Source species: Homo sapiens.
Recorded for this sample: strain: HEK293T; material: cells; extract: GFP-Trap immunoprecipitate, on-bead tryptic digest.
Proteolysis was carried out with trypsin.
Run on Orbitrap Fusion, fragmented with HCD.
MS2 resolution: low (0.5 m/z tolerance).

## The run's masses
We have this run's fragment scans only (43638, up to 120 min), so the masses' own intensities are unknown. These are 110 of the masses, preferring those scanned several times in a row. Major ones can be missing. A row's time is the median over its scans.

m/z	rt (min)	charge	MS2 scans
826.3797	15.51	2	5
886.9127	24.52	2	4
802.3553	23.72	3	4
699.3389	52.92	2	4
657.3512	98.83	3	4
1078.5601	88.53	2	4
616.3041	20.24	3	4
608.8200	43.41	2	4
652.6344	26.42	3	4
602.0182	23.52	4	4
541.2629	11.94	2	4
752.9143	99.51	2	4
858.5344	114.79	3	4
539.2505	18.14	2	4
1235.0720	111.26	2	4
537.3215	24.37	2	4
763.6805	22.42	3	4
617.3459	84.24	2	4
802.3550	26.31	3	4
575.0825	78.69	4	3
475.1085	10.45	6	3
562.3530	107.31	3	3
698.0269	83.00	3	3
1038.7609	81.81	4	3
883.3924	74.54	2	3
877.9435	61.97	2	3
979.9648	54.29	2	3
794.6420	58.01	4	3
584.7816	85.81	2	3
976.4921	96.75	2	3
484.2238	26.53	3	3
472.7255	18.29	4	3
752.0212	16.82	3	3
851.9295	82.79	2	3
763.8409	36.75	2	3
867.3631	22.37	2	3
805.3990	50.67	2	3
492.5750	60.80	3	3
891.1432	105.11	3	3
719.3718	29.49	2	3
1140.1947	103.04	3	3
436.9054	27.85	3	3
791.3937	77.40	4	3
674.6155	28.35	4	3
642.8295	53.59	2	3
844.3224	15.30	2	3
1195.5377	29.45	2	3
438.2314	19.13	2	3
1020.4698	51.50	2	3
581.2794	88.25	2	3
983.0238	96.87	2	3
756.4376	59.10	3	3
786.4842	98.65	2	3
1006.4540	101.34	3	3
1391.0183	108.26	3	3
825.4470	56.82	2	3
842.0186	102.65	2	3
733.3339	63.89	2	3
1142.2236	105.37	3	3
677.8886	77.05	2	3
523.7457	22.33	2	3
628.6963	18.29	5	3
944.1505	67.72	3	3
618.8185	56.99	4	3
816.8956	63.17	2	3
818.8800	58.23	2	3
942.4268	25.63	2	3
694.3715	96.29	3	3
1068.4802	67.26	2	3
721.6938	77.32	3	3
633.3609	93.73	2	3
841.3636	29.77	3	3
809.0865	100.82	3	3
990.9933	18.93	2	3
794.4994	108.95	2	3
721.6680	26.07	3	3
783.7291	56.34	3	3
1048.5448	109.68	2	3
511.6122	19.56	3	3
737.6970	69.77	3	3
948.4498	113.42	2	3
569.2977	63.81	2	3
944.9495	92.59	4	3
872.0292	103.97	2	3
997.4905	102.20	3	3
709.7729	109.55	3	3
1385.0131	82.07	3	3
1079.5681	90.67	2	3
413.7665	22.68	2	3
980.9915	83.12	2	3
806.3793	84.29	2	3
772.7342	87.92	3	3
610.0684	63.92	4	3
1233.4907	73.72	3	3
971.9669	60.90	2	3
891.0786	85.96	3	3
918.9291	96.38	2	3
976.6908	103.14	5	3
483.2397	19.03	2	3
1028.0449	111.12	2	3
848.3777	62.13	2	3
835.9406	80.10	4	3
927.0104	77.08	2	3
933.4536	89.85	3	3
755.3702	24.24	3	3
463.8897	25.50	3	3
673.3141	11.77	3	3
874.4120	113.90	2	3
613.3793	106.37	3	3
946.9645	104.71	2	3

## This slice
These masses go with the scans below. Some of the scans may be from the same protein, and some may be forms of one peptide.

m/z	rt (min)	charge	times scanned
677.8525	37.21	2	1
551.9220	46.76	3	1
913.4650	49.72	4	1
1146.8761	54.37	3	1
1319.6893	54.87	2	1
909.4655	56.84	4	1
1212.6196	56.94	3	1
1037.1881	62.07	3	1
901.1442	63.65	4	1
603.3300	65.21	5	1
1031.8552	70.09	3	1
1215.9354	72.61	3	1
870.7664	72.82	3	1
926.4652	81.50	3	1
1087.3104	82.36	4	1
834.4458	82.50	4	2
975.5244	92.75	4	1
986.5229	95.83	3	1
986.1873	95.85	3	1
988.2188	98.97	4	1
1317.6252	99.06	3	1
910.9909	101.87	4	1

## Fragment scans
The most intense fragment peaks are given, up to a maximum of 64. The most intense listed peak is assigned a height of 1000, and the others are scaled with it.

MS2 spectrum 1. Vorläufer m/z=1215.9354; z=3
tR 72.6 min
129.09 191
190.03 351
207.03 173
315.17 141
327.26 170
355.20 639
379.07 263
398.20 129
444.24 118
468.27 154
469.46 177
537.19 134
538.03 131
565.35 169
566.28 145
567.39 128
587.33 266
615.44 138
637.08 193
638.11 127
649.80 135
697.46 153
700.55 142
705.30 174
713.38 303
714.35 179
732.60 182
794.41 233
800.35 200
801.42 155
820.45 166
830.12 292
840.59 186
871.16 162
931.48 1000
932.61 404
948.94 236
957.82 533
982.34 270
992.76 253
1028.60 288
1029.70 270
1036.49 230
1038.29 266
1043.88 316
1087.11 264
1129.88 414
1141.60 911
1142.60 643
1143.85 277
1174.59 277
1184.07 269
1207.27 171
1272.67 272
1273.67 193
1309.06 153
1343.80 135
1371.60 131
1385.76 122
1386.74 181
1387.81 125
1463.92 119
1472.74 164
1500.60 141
Assigned peaks:
ion	m/z
y6	705.30
y8	931.48
y10	1141.60
y12	1371.60
y13	1472.74
b4	315.17
b10	840.59
b13^2	587.33
b14	1272.67
b14^2	637.08
b15	1385.76
b21^2	957.82
b23^2	1036.49
b24^2	1087.11
b18-H2O^2	820.45
a2	129.09
y8 13C	932.61
y10 13C	1142.60
b14 13C	1273.67
Plausible peptides:
1. VGGTKPAGGDFGEVLNSAANASATTTEPLPEKTQESL as its M+1 isotope | weak, 60%
2. VGGTKPAGGDFGEVLN[+0.9840]SAANASATTTEPLPEKTQESL | very weak, 20%

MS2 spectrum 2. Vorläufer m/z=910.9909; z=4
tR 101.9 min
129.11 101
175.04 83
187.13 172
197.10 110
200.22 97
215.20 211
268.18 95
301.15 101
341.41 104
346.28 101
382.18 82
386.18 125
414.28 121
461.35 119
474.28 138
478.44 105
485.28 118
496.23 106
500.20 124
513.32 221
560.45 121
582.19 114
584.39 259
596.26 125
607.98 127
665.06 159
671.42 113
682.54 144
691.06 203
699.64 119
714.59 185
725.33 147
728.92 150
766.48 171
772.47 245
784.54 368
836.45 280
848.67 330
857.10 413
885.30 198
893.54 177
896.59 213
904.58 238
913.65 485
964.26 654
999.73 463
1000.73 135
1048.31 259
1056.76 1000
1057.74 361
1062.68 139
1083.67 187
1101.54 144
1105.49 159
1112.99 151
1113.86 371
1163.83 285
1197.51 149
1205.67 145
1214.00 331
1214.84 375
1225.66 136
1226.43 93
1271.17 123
Assigned peaks:
ion	m/z
y3	346.28
y4	474.28
y7	772.47
y12^2	665.06
y13^2	728.92
y15^2	857.10
y16^2	913.65
y17^2	964.26
y18^2	999.73
y19^2	1056.76
y21^2	1163.83
y22^2	1214.00
b2	215.20
b4	414.28
b5	513.32
b6	584.39
b7	671.42
b8	784.54
b11	1101.54
y1-H2O	129.11
y2-H2O	200.22
b2-H2O	197.10
b3-H2O	268.18
b8-H2O	766.48
a2	187.13
Plausible peptides:
1. LTAQVASLTSELTTLNATIQQQDQELAGLKQQAK | very strong, 99%

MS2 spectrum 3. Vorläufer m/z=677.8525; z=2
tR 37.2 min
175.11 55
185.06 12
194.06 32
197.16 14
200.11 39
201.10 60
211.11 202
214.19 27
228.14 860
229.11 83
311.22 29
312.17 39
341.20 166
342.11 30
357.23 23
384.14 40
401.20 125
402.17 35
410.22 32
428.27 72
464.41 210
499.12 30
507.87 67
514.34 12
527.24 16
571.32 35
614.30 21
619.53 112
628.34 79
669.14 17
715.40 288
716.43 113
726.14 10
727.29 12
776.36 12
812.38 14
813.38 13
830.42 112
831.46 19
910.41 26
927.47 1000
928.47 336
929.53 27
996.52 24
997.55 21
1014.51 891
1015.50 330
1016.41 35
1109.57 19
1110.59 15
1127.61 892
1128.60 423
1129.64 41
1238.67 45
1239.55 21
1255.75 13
Assigned peaks:
ion	m/z
y1	175.11
y3	401.20
y4	514.34
y5	571.32
y7	715.40
y8	830.42
y9	927.47
y9^2	464.41
y10	1014.51
y10^2	507.87
y11	1127.61
b2	228.14
b3	341.20
b4	428.27
y3-NH3	384.14
y8-H2O	812.38
y9-NH3	910.41
y10-H2O	996.52
y11-H2O	1109.57
y12-NH3	1238.67
y12-H2O^2	619.53
b2-NH3	211.11
b4-H2O	410.22
a2	200.11
y3 13C	402.17
y7 13C	716.43
y8 13C	831.46
y9 13C	928.47
y10 13C	1015.50
y11 13C	1128.60
y12-NH3 13C	1239.55
Plausible peptides:
1. VQISPDSGGLPER | very strong, 99%

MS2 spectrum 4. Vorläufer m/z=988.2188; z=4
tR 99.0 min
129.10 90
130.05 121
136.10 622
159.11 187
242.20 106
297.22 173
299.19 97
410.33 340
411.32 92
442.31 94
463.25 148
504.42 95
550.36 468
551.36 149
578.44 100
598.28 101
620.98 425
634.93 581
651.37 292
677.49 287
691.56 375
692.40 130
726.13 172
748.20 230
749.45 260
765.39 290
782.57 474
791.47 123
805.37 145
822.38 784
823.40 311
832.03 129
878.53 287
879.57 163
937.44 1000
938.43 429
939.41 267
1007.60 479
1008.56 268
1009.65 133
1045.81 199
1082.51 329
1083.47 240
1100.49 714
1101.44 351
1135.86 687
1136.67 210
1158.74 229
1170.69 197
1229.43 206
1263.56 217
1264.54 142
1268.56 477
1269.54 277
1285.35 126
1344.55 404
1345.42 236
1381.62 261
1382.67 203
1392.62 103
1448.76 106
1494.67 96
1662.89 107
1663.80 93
Assigned peaks:
ion	m/z
y4	463.25
y5	550.36
y6	651.37
y8	822.38
y9	937.44
y10	1100.49
y11	1263.56
y12	1392.62
y20^2	1135.86
y23^2	1285.35
b2	242.20
b4	442.31
b9	1082.51
b10	1268.56
b10^2	634.93
b11	1381.62
b11^2	691.56
b12	1494.67
b13^2	791.47
b18^2	1045.81
b20^2	1158.74
b23^2	1344.55
y8-NH3	805.37
b14-H2O	1662.89
y7 or b6	765.39
immonium Y	136.10
immonium W	159.11
y5 13C	551.36
y8 13C	823.40
y9 13C	938.43
y10 13C	1101.44
y11 13C	1264.54
b10 13C	1269.54
b11 13C	1382.67
Plausible peptides:
1. LQAEWHDSDWILSVPAKLPEIEEYYDGNTSSNSR | very strong, 99%

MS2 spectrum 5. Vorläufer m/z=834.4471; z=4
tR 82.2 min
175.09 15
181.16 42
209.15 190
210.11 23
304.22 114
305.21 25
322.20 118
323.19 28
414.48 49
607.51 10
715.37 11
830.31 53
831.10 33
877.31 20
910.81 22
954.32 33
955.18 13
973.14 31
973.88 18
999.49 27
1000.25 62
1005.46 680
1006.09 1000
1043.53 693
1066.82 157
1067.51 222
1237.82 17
Assigned peaks:
ion	m/z
y1	175.09
y7^2	414.48
y16^2	910.81
y17^2	954.32
y27^3	973.14
y28^3	1005.46
b2	209.15
b3	322.20
b3-H2O	304.22
a2	181.16
y30^3 or y19-NH3^2	1066.82
precursor-H2O^4	830.31
Plausible peptides:
1. HAIPSAERGPGLLESPSIFNFTADRLINGVR | strong, 90%

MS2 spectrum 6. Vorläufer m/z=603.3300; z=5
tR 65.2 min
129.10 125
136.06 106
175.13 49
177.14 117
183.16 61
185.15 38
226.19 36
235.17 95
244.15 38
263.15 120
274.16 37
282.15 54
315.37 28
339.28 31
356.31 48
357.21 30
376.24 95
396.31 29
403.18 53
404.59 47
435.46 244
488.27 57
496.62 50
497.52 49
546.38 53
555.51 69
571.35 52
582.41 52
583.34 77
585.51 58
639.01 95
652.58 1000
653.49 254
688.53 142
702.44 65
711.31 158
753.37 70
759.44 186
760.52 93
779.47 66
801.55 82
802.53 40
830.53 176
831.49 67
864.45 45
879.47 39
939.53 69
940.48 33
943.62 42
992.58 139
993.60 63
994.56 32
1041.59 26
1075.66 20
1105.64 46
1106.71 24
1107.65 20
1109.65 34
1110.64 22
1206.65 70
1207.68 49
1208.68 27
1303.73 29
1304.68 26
Assigned peaks:
ion	m/z
y1	175.13
y5	582.41
y6	711.31
y6^2	356.31
y10	1109.65
y10^2	555.51
b2	185.15
b8-H2O	779.47
y10 13C	1110.64
Plausible peptides:
1. AIARTAVNISPPSEPSDPVTILAENVPPR as its M+1 isotope | moderate, 70%
2. PGASRSGGLEESRDRPRPLPTEPAVRPK | very weak, 10%

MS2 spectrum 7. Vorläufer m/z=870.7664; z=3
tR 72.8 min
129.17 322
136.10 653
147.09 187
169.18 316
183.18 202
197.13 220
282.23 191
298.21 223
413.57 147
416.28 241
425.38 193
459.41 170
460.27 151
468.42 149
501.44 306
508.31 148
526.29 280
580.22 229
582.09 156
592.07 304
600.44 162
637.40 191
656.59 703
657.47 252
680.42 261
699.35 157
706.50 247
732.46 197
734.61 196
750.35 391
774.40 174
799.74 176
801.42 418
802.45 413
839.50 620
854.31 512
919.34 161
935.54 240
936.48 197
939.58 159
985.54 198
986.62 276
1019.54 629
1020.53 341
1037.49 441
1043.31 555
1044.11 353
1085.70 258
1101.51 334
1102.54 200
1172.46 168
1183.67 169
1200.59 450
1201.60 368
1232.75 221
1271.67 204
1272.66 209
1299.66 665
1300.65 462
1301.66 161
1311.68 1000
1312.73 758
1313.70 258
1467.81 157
Assigned peaks:
ion	m/z
y1	147.09
y6	774.40
y9	1101.51
y11	1311.68
y11^2	656.59
b6	750.35
b7^2	425.38
b9	1037.49
b10	1200.59
b11	1299.66
b21^2	1232.75
a1	129.17
b8-NH3 or b16^2	919.34
immonium Y	136.10
y9 13C	1102.54
b10 13C	1201.60
b11 13C	1300.65
y11 13C	1312.73
Plausible peptides:
1. RTFDETVSTYVPLAQQVEDFHK | strong, 90%

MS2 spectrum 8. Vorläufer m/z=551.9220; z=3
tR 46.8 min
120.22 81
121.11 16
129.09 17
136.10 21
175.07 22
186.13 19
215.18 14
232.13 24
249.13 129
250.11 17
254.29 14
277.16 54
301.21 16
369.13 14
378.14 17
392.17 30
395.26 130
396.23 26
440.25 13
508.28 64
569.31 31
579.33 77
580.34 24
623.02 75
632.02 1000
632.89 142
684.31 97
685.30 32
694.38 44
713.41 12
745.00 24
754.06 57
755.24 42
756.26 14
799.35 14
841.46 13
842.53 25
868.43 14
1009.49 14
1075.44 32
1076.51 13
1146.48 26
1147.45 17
Assigned peaks:
ion	m/z
y1	175.07
y2	232.13
y3	395.26
y4	508.28
y5	579.33
y6	694.38
y9	1009.49
y11^2	632.02
y13^2	754.06
b2	277.16
b3	392.17
b9	1075.44
b10	1146.48
y11-H2O^2	623.02
y13-H2O^2	745.00
a2	249.13
immonium F	120.22
immonium Y	136.10
y3 13C	396.23
y5 13C	580.34
b9 13C	1076.51
b10 13C	1147.45
Plausible peptides:
1. FEDPRDAEDAIYGR | very strong, 99%

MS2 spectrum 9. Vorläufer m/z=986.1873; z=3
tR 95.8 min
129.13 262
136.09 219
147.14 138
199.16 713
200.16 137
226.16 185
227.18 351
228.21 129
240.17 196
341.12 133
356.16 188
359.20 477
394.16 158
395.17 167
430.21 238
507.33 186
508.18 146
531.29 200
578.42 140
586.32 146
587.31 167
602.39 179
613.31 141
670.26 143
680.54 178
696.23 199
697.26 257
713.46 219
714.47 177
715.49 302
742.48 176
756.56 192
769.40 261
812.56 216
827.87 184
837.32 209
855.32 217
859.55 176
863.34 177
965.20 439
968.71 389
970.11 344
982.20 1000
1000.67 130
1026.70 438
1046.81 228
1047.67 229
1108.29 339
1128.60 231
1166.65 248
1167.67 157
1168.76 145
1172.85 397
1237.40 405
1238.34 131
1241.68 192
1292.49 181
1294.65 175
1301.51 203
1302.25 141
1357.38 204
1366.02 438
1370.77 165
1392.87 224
Assigned peaks:
ion	m/z
y1	147.14
y3	359.20
y4	430.21
y5	531.29
y6	602.39
y7	715.49
y11	1128.60
y12	1241.68
y13	1370.77
y16^2	863.34
y18^2	970.11
y19^2	1026.70
y20^2	1108.29
y21^2	1172.85
y22^2	1237.40
y23^2	1301.51
y24^2	1366.02
b2	227.18
b3	356.16
b5	613.31
b6	742.48
b11^2	680.54
y1-H2O	129.13
a2	199.16
immonium Y	136.09
Plausible peptides:
1. LIEQEEYLNVQVKELEANVLATAPDK | very strong, 99%

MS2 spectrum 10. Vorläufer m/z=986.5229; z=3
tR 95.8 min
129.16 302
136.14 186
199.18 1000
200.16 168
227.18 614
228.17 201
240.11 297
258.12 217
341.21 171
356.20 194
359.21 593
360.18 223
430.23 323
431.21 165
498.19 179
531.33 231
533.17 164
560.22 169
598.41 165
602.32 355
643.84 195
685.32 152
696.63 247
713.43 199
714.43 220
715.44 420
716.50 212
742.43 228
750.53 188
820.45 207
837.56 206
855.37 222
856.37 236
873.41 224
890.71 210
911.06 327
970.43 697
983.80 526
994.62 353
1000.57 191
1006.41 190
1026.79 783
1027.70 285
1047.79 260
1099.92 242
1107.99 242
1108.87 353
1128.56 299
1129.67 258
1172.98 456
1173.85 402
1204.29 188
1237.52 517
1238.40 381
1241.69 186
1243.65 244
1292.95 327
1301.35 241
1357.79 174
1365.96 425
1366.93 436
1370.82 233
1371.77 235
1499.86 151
Assigned peaks:
ion	m/z
y3	359.21
y4	430.23
y5	531.33
y6	602.32
y7	715.44
y11	1128.56
y12	1241.69
y13	1370.82
y19^2	1026.79
y20^2	1107.99
y21^2	1172.98
y22^2	1237.52
y23^2	1301.35
y24^2	1365.96
y24^3	911.06
b2	227.18
b3	356.20
b6	742.43
y1-H2O	129.16
y3-H2O	341.21
b8-H2O	1000.57
a2	199.18
y18^2 or b16-H2O^2	970.43
immonium Y	136.14
y7 13C	716.50
y11 13C	1129.67
y13 13C	1371.77
Plausible peptides:
1. LIEQEEYLNVQVKELEANVLATAPDK as its M+1 isotope | moderate, 80%
2. LIEQEEYLNVQVKELEAN[+0.9840]VLATAPDK | very weak, 20%

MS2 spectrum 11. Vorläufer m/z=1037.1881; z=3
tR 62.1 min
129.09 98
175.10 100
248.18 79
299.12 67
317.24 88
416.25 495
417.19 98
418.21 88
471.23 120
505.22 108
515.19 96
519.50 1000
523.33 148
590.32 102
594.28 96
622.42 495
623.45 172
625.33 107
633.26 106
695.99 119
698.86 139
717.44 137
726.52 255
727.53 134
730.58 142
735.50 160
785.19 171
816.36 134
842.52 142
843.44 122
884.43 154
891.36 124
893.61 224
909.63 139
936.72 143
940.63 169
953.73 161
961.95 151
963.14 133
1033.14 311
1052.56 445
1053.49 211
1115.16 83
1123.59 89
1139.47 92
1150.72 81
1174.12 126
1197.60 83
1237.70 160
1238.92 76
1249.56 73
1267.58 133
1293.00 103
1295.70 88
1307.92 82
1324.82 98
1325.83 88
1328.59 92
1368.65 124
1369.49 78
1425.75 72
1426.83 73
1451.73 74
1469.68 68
Assigned peaks:
ion	m/z
y2	248.18
y4	416.25
y5	515.19
y7	730.58
y9	940.63
y10^2	519.50
y11	1150.72
y12	1237.70
y13	1324.82
y14	1425.75
b8	842.52
b10	1052.56
b11	1139.47
b12	1267.58
b13	1368.65
b14	1469.68
b14^2	735.50
b17^2	893.61
y1-H2O	129.09
b12-H2O	1249.56
b14-H2O	1451.73
b17-H2O^2	884.43
a2	175.10
y4 13C	417.19
b10 13C	1053.49
y13 13C	1325.83
b13 13C	1369.49
y14 13C	1426.83
Plausible peptides:
1. DSAHLM[+15.9949]NGPISQTTSQTSSIPPLSQVPATK | very strong, 99%

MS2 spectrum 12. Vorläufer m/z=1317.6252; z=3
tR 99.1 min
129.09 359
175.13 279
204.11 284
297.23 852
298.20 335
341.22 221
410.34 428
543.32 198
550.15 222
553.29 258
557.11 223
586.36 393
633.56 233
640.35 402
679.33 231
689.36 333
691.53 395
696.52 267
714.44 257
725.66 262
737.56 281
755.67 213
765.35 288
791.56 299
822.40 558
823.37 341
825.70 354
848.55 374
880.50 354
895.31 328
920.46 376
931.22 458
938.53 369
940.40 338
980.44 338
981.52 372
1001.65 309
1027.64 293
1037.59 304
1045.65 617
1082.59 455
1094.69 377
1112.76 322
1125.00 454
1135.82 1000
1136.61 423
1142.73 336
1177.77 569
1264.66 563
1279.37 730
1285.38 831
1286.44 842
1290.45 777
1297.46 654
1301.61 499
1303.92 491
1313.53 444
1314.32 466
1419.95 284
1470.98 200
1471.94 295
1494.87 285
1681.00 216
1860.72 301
Assigned peaks:
ion	m/z
y1	175.13
y5	550.15
y8	822.40
y16	1860.72
y20^2	1135.82
y23^2	1285.38
b7	880.50
b9	1082.59
b11^2	691.53
b12	1494.87
b13^2	791.56
b14	1681.00
b18^2	1045.65
y7 or b6	765.35
y8 13C	823.37
Plausible peptides:
1. LQAEWHDSDWILSVPAKLPEIEEYYDGNTSSNSR as its M+1 isotope | moderate, 80%
2. LQAEWHDSDWILSVPAKLPEIEEYYDGN[+0.9840]TSSNSR | very weak, 5%

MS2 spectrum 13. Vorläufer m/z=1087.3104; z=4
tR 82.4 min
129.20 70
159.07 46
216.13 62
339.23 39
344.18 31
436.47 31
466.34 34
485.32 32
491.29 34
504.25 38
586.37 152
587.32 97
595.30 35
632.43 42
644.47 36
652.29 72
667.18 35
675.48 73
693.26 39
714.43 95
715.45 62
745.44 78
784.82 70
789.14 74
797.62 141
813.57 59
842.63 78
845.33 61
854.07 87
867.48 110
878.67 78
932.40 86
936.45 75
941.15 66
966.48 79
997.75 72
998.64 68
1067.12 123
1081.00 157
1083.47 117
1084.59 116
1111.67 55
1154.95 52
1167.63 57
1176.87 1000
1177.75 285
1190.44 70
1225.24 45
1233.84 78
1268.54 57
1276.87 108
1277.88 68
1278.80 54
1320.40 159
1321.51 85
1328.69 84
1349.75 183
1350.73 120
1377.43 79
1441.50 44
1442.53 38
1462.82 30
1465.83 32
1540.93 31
Assigned peaks:
ion	m/z
y3	466.34
y4	595.30
y7	878.67
y12	1349.75
y12^2	675.48
y13	1462.82
y22^2	1176.87
y24^2	1276.87
y25^2	1320.40
y27^2	1441.50
b2	216.13
b8	867.48
b14^2	797.62
b15^2	854.07
b18^2	997.75
b20-H2O^2 or b20-NH3^2	1081.00
immonium W	159.07
y12 13C	1350.73
Plausible peptides:
1. SKPSEPIQPVNTWEISSLPSSTVTSETLPSSLSPSVEKYR as its M+1 isotope | strong, 90%

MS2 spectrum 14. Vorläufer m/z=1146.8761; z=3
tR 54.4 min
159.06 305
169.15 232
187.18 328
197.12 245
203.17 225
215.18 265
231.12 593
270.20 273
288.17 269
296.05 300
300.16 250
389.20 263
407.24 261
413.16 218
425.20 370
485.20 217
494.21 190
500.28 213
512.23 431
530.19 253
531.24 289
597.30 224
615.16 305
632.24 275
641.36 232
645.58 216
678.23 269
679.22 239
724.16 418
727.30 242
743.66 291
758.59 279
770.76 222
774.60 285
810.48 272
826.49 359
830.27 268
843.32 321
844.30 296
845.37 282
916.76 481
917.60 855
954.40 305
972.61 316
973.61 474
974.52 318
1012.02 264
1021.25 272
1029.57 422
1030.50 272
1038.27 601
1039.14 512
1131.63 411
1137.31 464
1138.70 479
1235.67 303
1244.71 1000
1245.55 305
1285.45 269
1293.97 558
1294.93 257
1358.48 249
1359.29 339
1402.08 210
Assigned peaks:
ion	m/z
y4	407.24
y7	724.16
b2	215.18
b4	389.20
b6	632.24
b9^2	494.21
b11	1244.71
b14^2	774.60
b17^2	916.76
b18^2	973.61
b19^2	1038.27
b24^2	1293.97
b25^2	1358.48
b26^2	1402.08
y3-H2O	288.17
b2-H2O	197.12
b5-H2O	485.20
b7-H2O	727.30
a2	187.18
b11 13C	1245.55
Plausible peptides:
1. LTSSNEINKEKSDTVADIESEPVVESTETEGT | strong, 90%

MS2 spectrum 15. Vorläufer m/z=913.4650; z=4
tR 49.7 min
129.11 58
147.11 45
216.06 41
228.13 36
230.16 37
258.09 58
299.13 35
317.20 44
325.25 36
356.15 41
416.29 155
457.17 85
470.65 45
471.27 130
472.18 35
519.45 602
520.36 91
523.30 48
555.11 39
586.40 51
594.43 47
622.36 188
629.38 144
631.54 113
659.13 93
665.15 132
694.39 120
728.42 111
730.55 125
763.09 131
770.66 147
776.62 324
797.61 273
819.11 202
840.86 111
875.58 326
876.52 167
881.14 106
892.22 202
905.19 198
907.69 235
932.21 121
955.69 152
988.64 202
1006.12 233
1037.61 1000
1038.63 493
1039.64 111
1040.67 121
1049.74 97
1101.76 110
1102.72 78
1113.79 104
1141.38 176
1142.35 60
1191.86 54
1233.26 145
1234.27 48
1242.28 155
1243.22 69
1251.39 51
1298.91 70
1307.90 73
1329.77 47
Relative to scan 11, this peptide measures about 541.29 Da heavier. Recurring here: scan 11's y4, y7 and y10^2. Shifted by that mass, divided by the ion's charge: that scan's b14^2 to 1006.12 (b19^2 here).
Assigned peaks:
ion	m/z
y1	147.11
y4	416.29
y7	730.55
y10	1037.61
y10^2	519.45
b2	228.13
b15^2	797.61
b16^2	840.86
b17^2	905.19
b18^2	955.69
b19^2	1006.12
b20^2	1049.74
b21^2	1113.79
b22^3	776.62
b24^2	1251.39
y1-H2O	129.11
y2-H2O	230.16
b24-H2O^2	1242.28
a6	629.38
y10 13C	1038.63
Plausible peptides:
1. VQEGKDSAHLM[+15.9949]NGPISQTTSQTSSIPPLSQVPATK | very strong, 99%

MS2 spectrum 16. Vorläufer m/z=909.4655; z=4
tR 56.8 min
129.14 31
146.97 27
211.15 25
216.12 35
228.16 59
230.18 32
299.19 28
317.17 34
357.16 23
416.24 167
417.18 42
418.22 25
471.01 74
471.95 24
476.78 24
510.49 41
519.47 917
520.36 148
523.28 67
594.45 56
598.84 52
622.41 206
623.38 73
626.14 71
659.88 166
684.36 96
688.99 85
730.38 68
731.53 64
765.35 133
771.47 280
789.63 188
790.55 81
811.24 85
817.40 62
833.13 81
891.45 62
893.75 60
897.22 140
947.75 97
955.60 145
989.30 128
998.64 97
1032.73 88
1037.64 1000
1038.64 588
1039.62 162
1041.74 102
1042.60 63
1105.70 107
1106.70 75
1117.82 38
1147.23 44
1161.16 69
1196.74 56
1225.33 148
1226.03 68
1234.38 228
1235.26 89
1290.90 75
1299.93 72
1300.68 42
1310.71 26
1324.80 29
Compared with scan 15, this peptide measures about 16.00 Da lighter. Shared peaks include that scan's b2, y1, y4, y7, y10 and y10^2. Shifted by that mass, divided by the ion's charge: scan 15's b15^2 to 789.63, b16^2 to 833.13, b17^2 to 897.22, b18^2 to 947.75, b20^2 to 1041.74.
Assigned peaks:
ion	m/z
y1	146.97
y4	416.24
y7	730.38
y9^2	471.01
y10	1037.64
y10^2	519.47
y13	1324.80
b2	228.16
b3	357.16
b9^2	476.78
b11	1196.74
b11^2	598.84
b12	1310.71
b13^2	684.36
b15^2	789.63
b16^2	833.13
b17^2	897.22
b18^2	947.75
b20^2	1041.74
b21^2	1105.70
b22^3	771.47
b25^2	1299.93
y1-H2O	129.14
y2-H2O	230.18
b2-NH3	211.15
b20-H2O^2	1032.73
b22-H2O^2	1147.23
b24-H2O^2	1234.38
y4 13C	417.18
y10 13C	1038.64
Plausible peptides:
1. VQEGKDSAHLMNGPISQTTSQTSSIPPLSQVPATK | very strong, 99%

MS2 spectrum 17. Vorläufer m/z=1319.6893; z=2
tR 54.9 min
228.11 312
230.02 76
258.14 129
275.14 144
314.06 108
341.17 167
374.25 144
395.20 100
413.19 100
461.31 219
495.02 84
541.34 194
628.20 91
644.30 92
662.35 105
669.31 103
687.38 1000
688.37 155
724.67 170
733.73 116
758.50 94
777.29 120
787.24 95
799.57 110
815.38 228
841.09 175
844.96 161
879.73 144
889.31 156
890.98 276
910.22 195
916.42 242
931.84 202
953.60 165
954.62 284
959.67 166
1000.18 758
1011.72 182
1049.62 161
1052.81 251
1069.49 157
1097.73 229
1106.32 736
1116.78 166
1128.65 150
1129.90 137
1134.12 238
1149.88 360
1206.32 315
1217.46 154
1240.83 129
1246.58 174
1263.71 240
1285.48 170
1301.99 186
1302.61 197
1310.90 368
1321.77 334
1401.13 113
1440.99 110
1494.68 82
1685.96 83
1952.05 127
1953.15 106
Compared with scan 3, the neutral mass is about 1283.67 Da heavier. The peaks in common include that scan's b2 and b3. Moved by the same mass, divided by the ion's charge: that scan's y9^2 to 1106.32 (y22^2 here), y10^2 to 1149.88 (y23^2 here).
Assigned peaks:
ion	m/z
y2	275.14
y3	374.25
y4	461.31
y6	687.38
y7	758.50
y8	815.38
y9	916.42
y13	1302.61
y20^2	1000.18
y22^2	1106.32
y23^2	1149.88
y24^2	1206.32
b2	228.11
b3	341.17
b20	1952.05
b25^2	1246.58
y2-NH3	258.14
y6-H2O	669.31
precursor-H2O^2	1310.90
y6 13C	688.37
b20 13C	1953.15
Plausible peptides:
1. VQISPDSGGLPERSVSLTGAPESVQK | very strong, 99%

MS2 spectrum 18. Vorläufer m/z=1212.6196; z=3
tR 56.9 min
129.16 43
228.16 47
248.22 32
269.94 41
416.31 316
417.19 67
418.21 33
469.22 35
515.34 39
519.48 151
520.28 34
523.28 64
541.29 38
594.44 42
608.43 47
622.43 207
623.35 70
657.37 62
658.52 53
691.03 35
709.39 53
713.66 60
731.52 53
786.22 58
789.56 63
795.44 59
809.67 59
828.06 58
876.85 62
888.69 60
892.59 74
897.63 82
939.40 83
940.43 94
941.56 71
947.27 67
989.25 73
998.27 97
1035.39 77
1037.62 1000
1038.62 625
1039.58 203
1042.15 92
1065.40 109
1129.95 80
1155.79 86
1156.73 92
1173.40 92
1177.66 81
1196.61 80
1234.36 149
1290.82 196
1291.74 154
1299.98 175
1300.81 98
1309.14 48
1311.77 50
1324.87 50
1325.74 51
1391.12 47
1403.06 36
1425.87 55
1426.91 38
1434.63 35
Assigned peaks:
ion	m/z
y2	248.22
y4	416.31
y5	515.34
y9	940.43
y10	1037.62
y10^2	519.48
y13	1324.87
y14	1425.87
b2	228.16
b6	657.37
b11	1196.61
b15^2	789.56
b22^2	1155.79
b25^2	1299.98
y1-H2O	129.16
y34-H2O^3	1173.40
b24-H2O^2	1234.36
b25-H2O^2	1290.82
b19^2 or b29^3	998.27
y4 13C	417.19
y9 13C	941.56
y10 13C	1038.62
y13 13C	1325.74
y14 13C	1426.91
Plausible peptides:
1. VQEGKDSAHLMNGPISQTTSQTSSIPPLSQVPATK as its M+1 isotope | moderate, 80%
2. VQEGKDSAHLMN[+0.9840]GPISQTTSQTSSIPPLSQVPATK | very weak, 10%

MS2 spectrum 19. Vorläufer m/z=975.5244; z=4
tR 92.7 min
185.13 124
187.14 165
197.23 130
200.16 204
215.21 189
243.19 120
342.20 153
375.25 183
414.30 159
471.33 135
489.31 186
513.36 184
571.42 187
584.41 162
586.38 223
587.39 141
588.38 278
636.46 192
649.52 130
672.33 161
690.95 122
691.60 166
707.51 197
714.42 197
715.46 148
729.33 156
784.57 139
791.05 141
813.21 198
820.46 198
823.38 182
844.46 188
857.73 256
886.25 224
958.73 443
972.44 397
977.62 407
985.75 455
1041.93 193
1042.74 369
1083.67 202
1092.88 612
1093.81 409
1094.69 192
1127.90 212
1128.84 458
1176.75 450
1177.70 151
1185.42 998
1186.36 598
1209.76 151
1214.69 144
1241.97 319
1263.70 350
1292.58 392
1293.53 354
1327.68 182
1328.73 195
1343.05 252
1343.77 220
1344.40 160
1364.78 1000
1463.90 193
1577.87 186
Assigned peaks:
ion	m/z
y12	1343.77
y12^2	672.33
y18^2	1042.74
y19^3	729.33
y20^2	1128.84
y21^2	1185.42
y21^3	791.05
y22^2	1241.97
y23^2	1292.58
b2	215.21
b4	414.30
b5	513.36
b6	584.41
b8	784.57
b10	972.44
b28^2	1463.90
y5-H2O	586.38
y6-H2O	714.42
y21-H2O^2	1176.75
b2-H2O	197.23
a2	187.14
y10-H2O or b11-H2O	1083.67
y19^2 or b21^2	1092.88
y11 or b12	1214.69
b25^2 or y24^2	1343.05
Plausible peptides:
1. LTAQVASLTSELTTLNATIQQQDQELAGLKQQ[+0.9840]AKEK | weak, 45%
2. LTAQVASLTSELTTLNATIQQQDQELAGLKQ[+0.9840]QAKEK | very weak, 25%
3. LTAQVASLTSELTTLNATIQQQDQELAGLKQQAKEK as its M+1 isotope | very weak, 5%

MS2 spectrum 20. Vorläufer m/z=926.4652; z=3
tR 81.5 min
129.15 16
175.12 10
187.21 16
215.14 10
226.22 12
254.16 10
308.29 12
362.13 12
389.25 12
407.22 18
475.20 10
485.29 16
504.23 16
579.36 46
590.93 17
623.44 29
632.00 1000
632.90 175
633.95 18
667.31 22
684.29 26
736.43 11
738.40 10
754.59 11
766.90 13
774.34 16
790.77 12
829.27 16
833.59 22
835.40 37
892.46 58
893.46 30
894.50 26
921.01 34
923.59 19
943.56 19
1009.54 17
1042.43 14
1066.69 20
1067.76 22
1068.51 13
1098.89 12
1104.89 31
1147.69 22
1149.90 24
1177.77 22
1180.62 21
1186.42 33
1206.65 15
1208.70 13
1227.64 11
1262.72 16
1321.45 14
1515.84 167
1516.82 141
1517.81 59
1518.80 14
Relative to scan 8, the neutral mass is about 1123.63 Da heavier. The peaks in common include scan 8's y5 and y11^2. Moved by the same mass: scan 8's b3 to 1515.84 (b13 here).
Assigned peaks:
ion	m/z
y5	579.36
y11^2	632.00
y20^2	1186.42
b13	1515.84
y10-H2O	1147.69
a6	623.44
b13 13C	1516.82
Plausible peptides:
1. HGLVPFAFVRFEDPRDAEDAIYGR | strong, 90%

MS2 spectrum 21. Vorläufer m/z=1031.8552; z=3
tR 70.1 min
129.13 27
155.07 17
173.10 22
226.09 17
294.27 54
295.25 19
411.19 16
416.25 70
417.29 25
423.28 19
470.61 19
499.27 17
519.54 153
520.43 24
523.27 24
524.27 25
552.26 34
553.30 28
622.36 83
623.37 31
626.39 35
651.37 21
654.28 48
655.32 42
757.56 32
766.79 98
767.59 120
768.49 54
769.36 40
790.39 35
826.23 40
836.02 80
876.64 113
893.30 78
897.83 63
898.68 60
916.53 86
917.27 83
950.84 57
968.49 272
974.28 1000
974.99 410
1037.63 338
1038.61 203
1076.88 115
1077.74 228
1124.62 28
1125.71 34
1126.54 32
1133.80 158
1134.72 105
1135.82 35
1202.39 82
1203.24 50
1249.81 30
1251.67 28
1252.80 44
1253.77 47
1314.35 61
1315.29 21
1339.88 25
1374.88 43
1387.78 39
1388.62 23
Relative to scan 11, the neutral mass is about 16.00 Da lighter. The peaks in common include that scan's y4 and y10^2. Shifted by that mass: scan 11's b12 to 1251.67.
Assigned peaks:
ion	m/z
y4	416.25
y10	1037.63
y10^2	519.54
b4	411.19
b5	524.27
b12	1251.67
b21^2	1077.74
b26^2	1339.88
y1-H2O	129.13
y11-NH3	1133.80
b17-H2O^2	876.64
y4 13C	417.29
y10 13C	1038.61
Plausible peptides:
1. DSAHLMNGPISQTTSQTSSIPPLSQVPATK | strong, 90%

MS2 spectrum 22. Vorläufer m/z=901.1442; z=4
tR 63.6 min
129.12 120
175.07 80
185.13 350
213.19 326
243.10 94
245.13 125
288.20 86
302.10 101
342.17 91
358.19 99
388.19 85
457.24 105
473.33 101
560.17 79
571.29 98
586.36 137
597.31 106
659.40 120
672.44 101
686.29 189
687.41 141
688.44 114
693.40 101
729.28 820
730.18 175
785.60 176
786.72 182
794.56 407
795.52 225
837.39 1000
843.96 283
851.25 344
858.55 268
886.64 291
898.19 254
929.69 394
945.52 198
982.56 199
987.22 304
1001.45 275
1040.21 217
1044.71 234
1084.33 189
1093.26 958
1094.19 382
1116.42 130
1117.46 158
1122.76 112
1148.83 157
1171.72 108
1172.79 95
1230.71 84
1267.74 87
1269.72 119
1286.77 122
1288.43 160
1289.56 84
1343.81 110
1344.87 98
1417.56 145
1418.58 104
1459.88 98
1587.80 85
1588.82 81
Assigned peaks:
ion	m/z
y3^2	175.07
y8	945.52
y8^2	473.33
y10	1171.72
y10^2	586.36
y11	1286.77
y12^2	693.40
y17^2	929.69
y18^2	987.22
y19^2	1044.71
y20^2	1093.26
y20^3	729.28
b6	571.29
b7	686.29
b10	1001.45
b11	1116.42
b13	1288.43
b14	1417.56
y1-H2O	129.12
y2-NH3	245.13
y11-NH3	1269.72
y10 13C	1172.79
b13 13C	1289.56
b14 13C	1418.58
Plausible peptides:
1. HSTSGTDEGEDGDEPDDGSNDVVDLLPRTEISDK | strong, 90%

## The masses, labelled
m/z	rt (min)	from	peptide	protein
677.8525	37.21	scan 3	VQISPDSGGLPER	KHSRP
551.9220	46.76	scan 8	FEDPRDAEDAIYGR	SRSF9
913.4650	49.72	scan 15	VQEGKDSAHLM[+15.9949]NGPISQTTSQTSSIPPLSQVPATK	LARP4B
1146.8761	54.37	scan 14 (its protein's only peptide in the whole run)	LTSSNEINKEKSDTVADIESEPVVESTETEGT	SCAF8 (rests on one peptide)
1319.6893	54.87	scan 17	VQISPDSGGLPERSVSLTGAPESVQK	KHSRP
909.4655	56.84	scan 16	VQEGKDSAHLMNGPISQTTSQTSSIPPLSQVPATK	LARP4B
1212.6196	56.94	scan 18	VQEGKDSAHLMNGPISQTTSQTSSIPPLSQVPATK as its M+1 isotope (uncertain)	LARP4B
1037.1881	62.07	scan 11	DSAHLM[+15.9949]NGPISQTTSQTSSIPPLSQVPATK	LARP4B
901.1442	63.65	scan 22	HSTSGTDEGEDGDEPDDGSNDVVDLLPRTEISDK	CKAP5
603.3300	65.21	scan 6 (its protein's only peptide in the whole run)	AIARTAVNISPPSEPSDPVTILAENVPPR as its M+1 isotope (uncertain)	TTN (or a close relative), if the peptide is right (rests on one peptide)
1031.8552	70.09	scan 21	DSAHLMNGPISQTTSQTSSIPPLSQVPATK	LARP4B
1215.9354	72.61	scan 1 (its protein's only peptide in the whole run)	VGGTKPAGGDFGEVLNSAANASATTTEPLPEKTQESL as its M+1 isotope (uncertain)	TPD52, if the peptide is right (rests on one peptide)
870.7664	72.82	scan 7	RTFDETVSTYVPLAQQVEDFHK	TPX2
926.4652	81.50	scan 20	HGLVPFAFVRFEDPRDAEDAIYGR	SRSF9
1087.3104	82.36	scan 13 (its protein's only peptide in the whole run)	SKPSEPIQPVNTWEISSLPSSTVTSETLPSSLSPSVEKYR as its M+1 isotope	DLG1 (rests on one peptide)
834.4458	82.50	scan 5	HAIPSAERGPGLLESPSIFNFTADRLINGVR	LARP4B
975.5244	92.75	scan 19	LTAQVASLTSELTTLNATIQQQDQELAGLKQQ[+0.9840]AKEK (only a guess)	NUMA1, if the peptide is right
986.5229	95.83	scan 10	LIEQEEYLNVQVKELEANVLATAPDK as its M+1 isotope (uncertain)	SMC4
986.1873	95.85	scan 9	LIEQEEYLNVQVKELEANVLATAPDK	SMC4
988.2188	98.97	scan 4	LQAEWHDSDWILSVPAKLPEIEEYYDGNTSSNSR	DDX50
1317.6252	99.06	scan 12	LQAEWHDSDWILSVPAKLPEIEEYYDGNTSSNSR as its M+1 isotope (uncertain)	DDX50
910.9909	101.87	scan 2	LTAQVASLTSELTTLNATIQQQDQELAGLKQQAK	NUMA1

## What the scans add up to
- Scans 3 and 17: 2 peptides of Far upstream element-binding protein 2 (KHSRP, Q92945). These scans cover residues 178-203 of its 711 residues.
- Scans 5, 11, 15, 16, 18 and 21: 3 peptides of La-related protein 4B (LARP4B, Q92615). These scans cover residues 18-52 and 420-450 of its 738 residues.
- Scans 8 and 20: 2 peptides of Serine/arginine-rich splicing factor 9 (SRSF9, Q13242). These scans cover residues 49-72 of its 221 residues.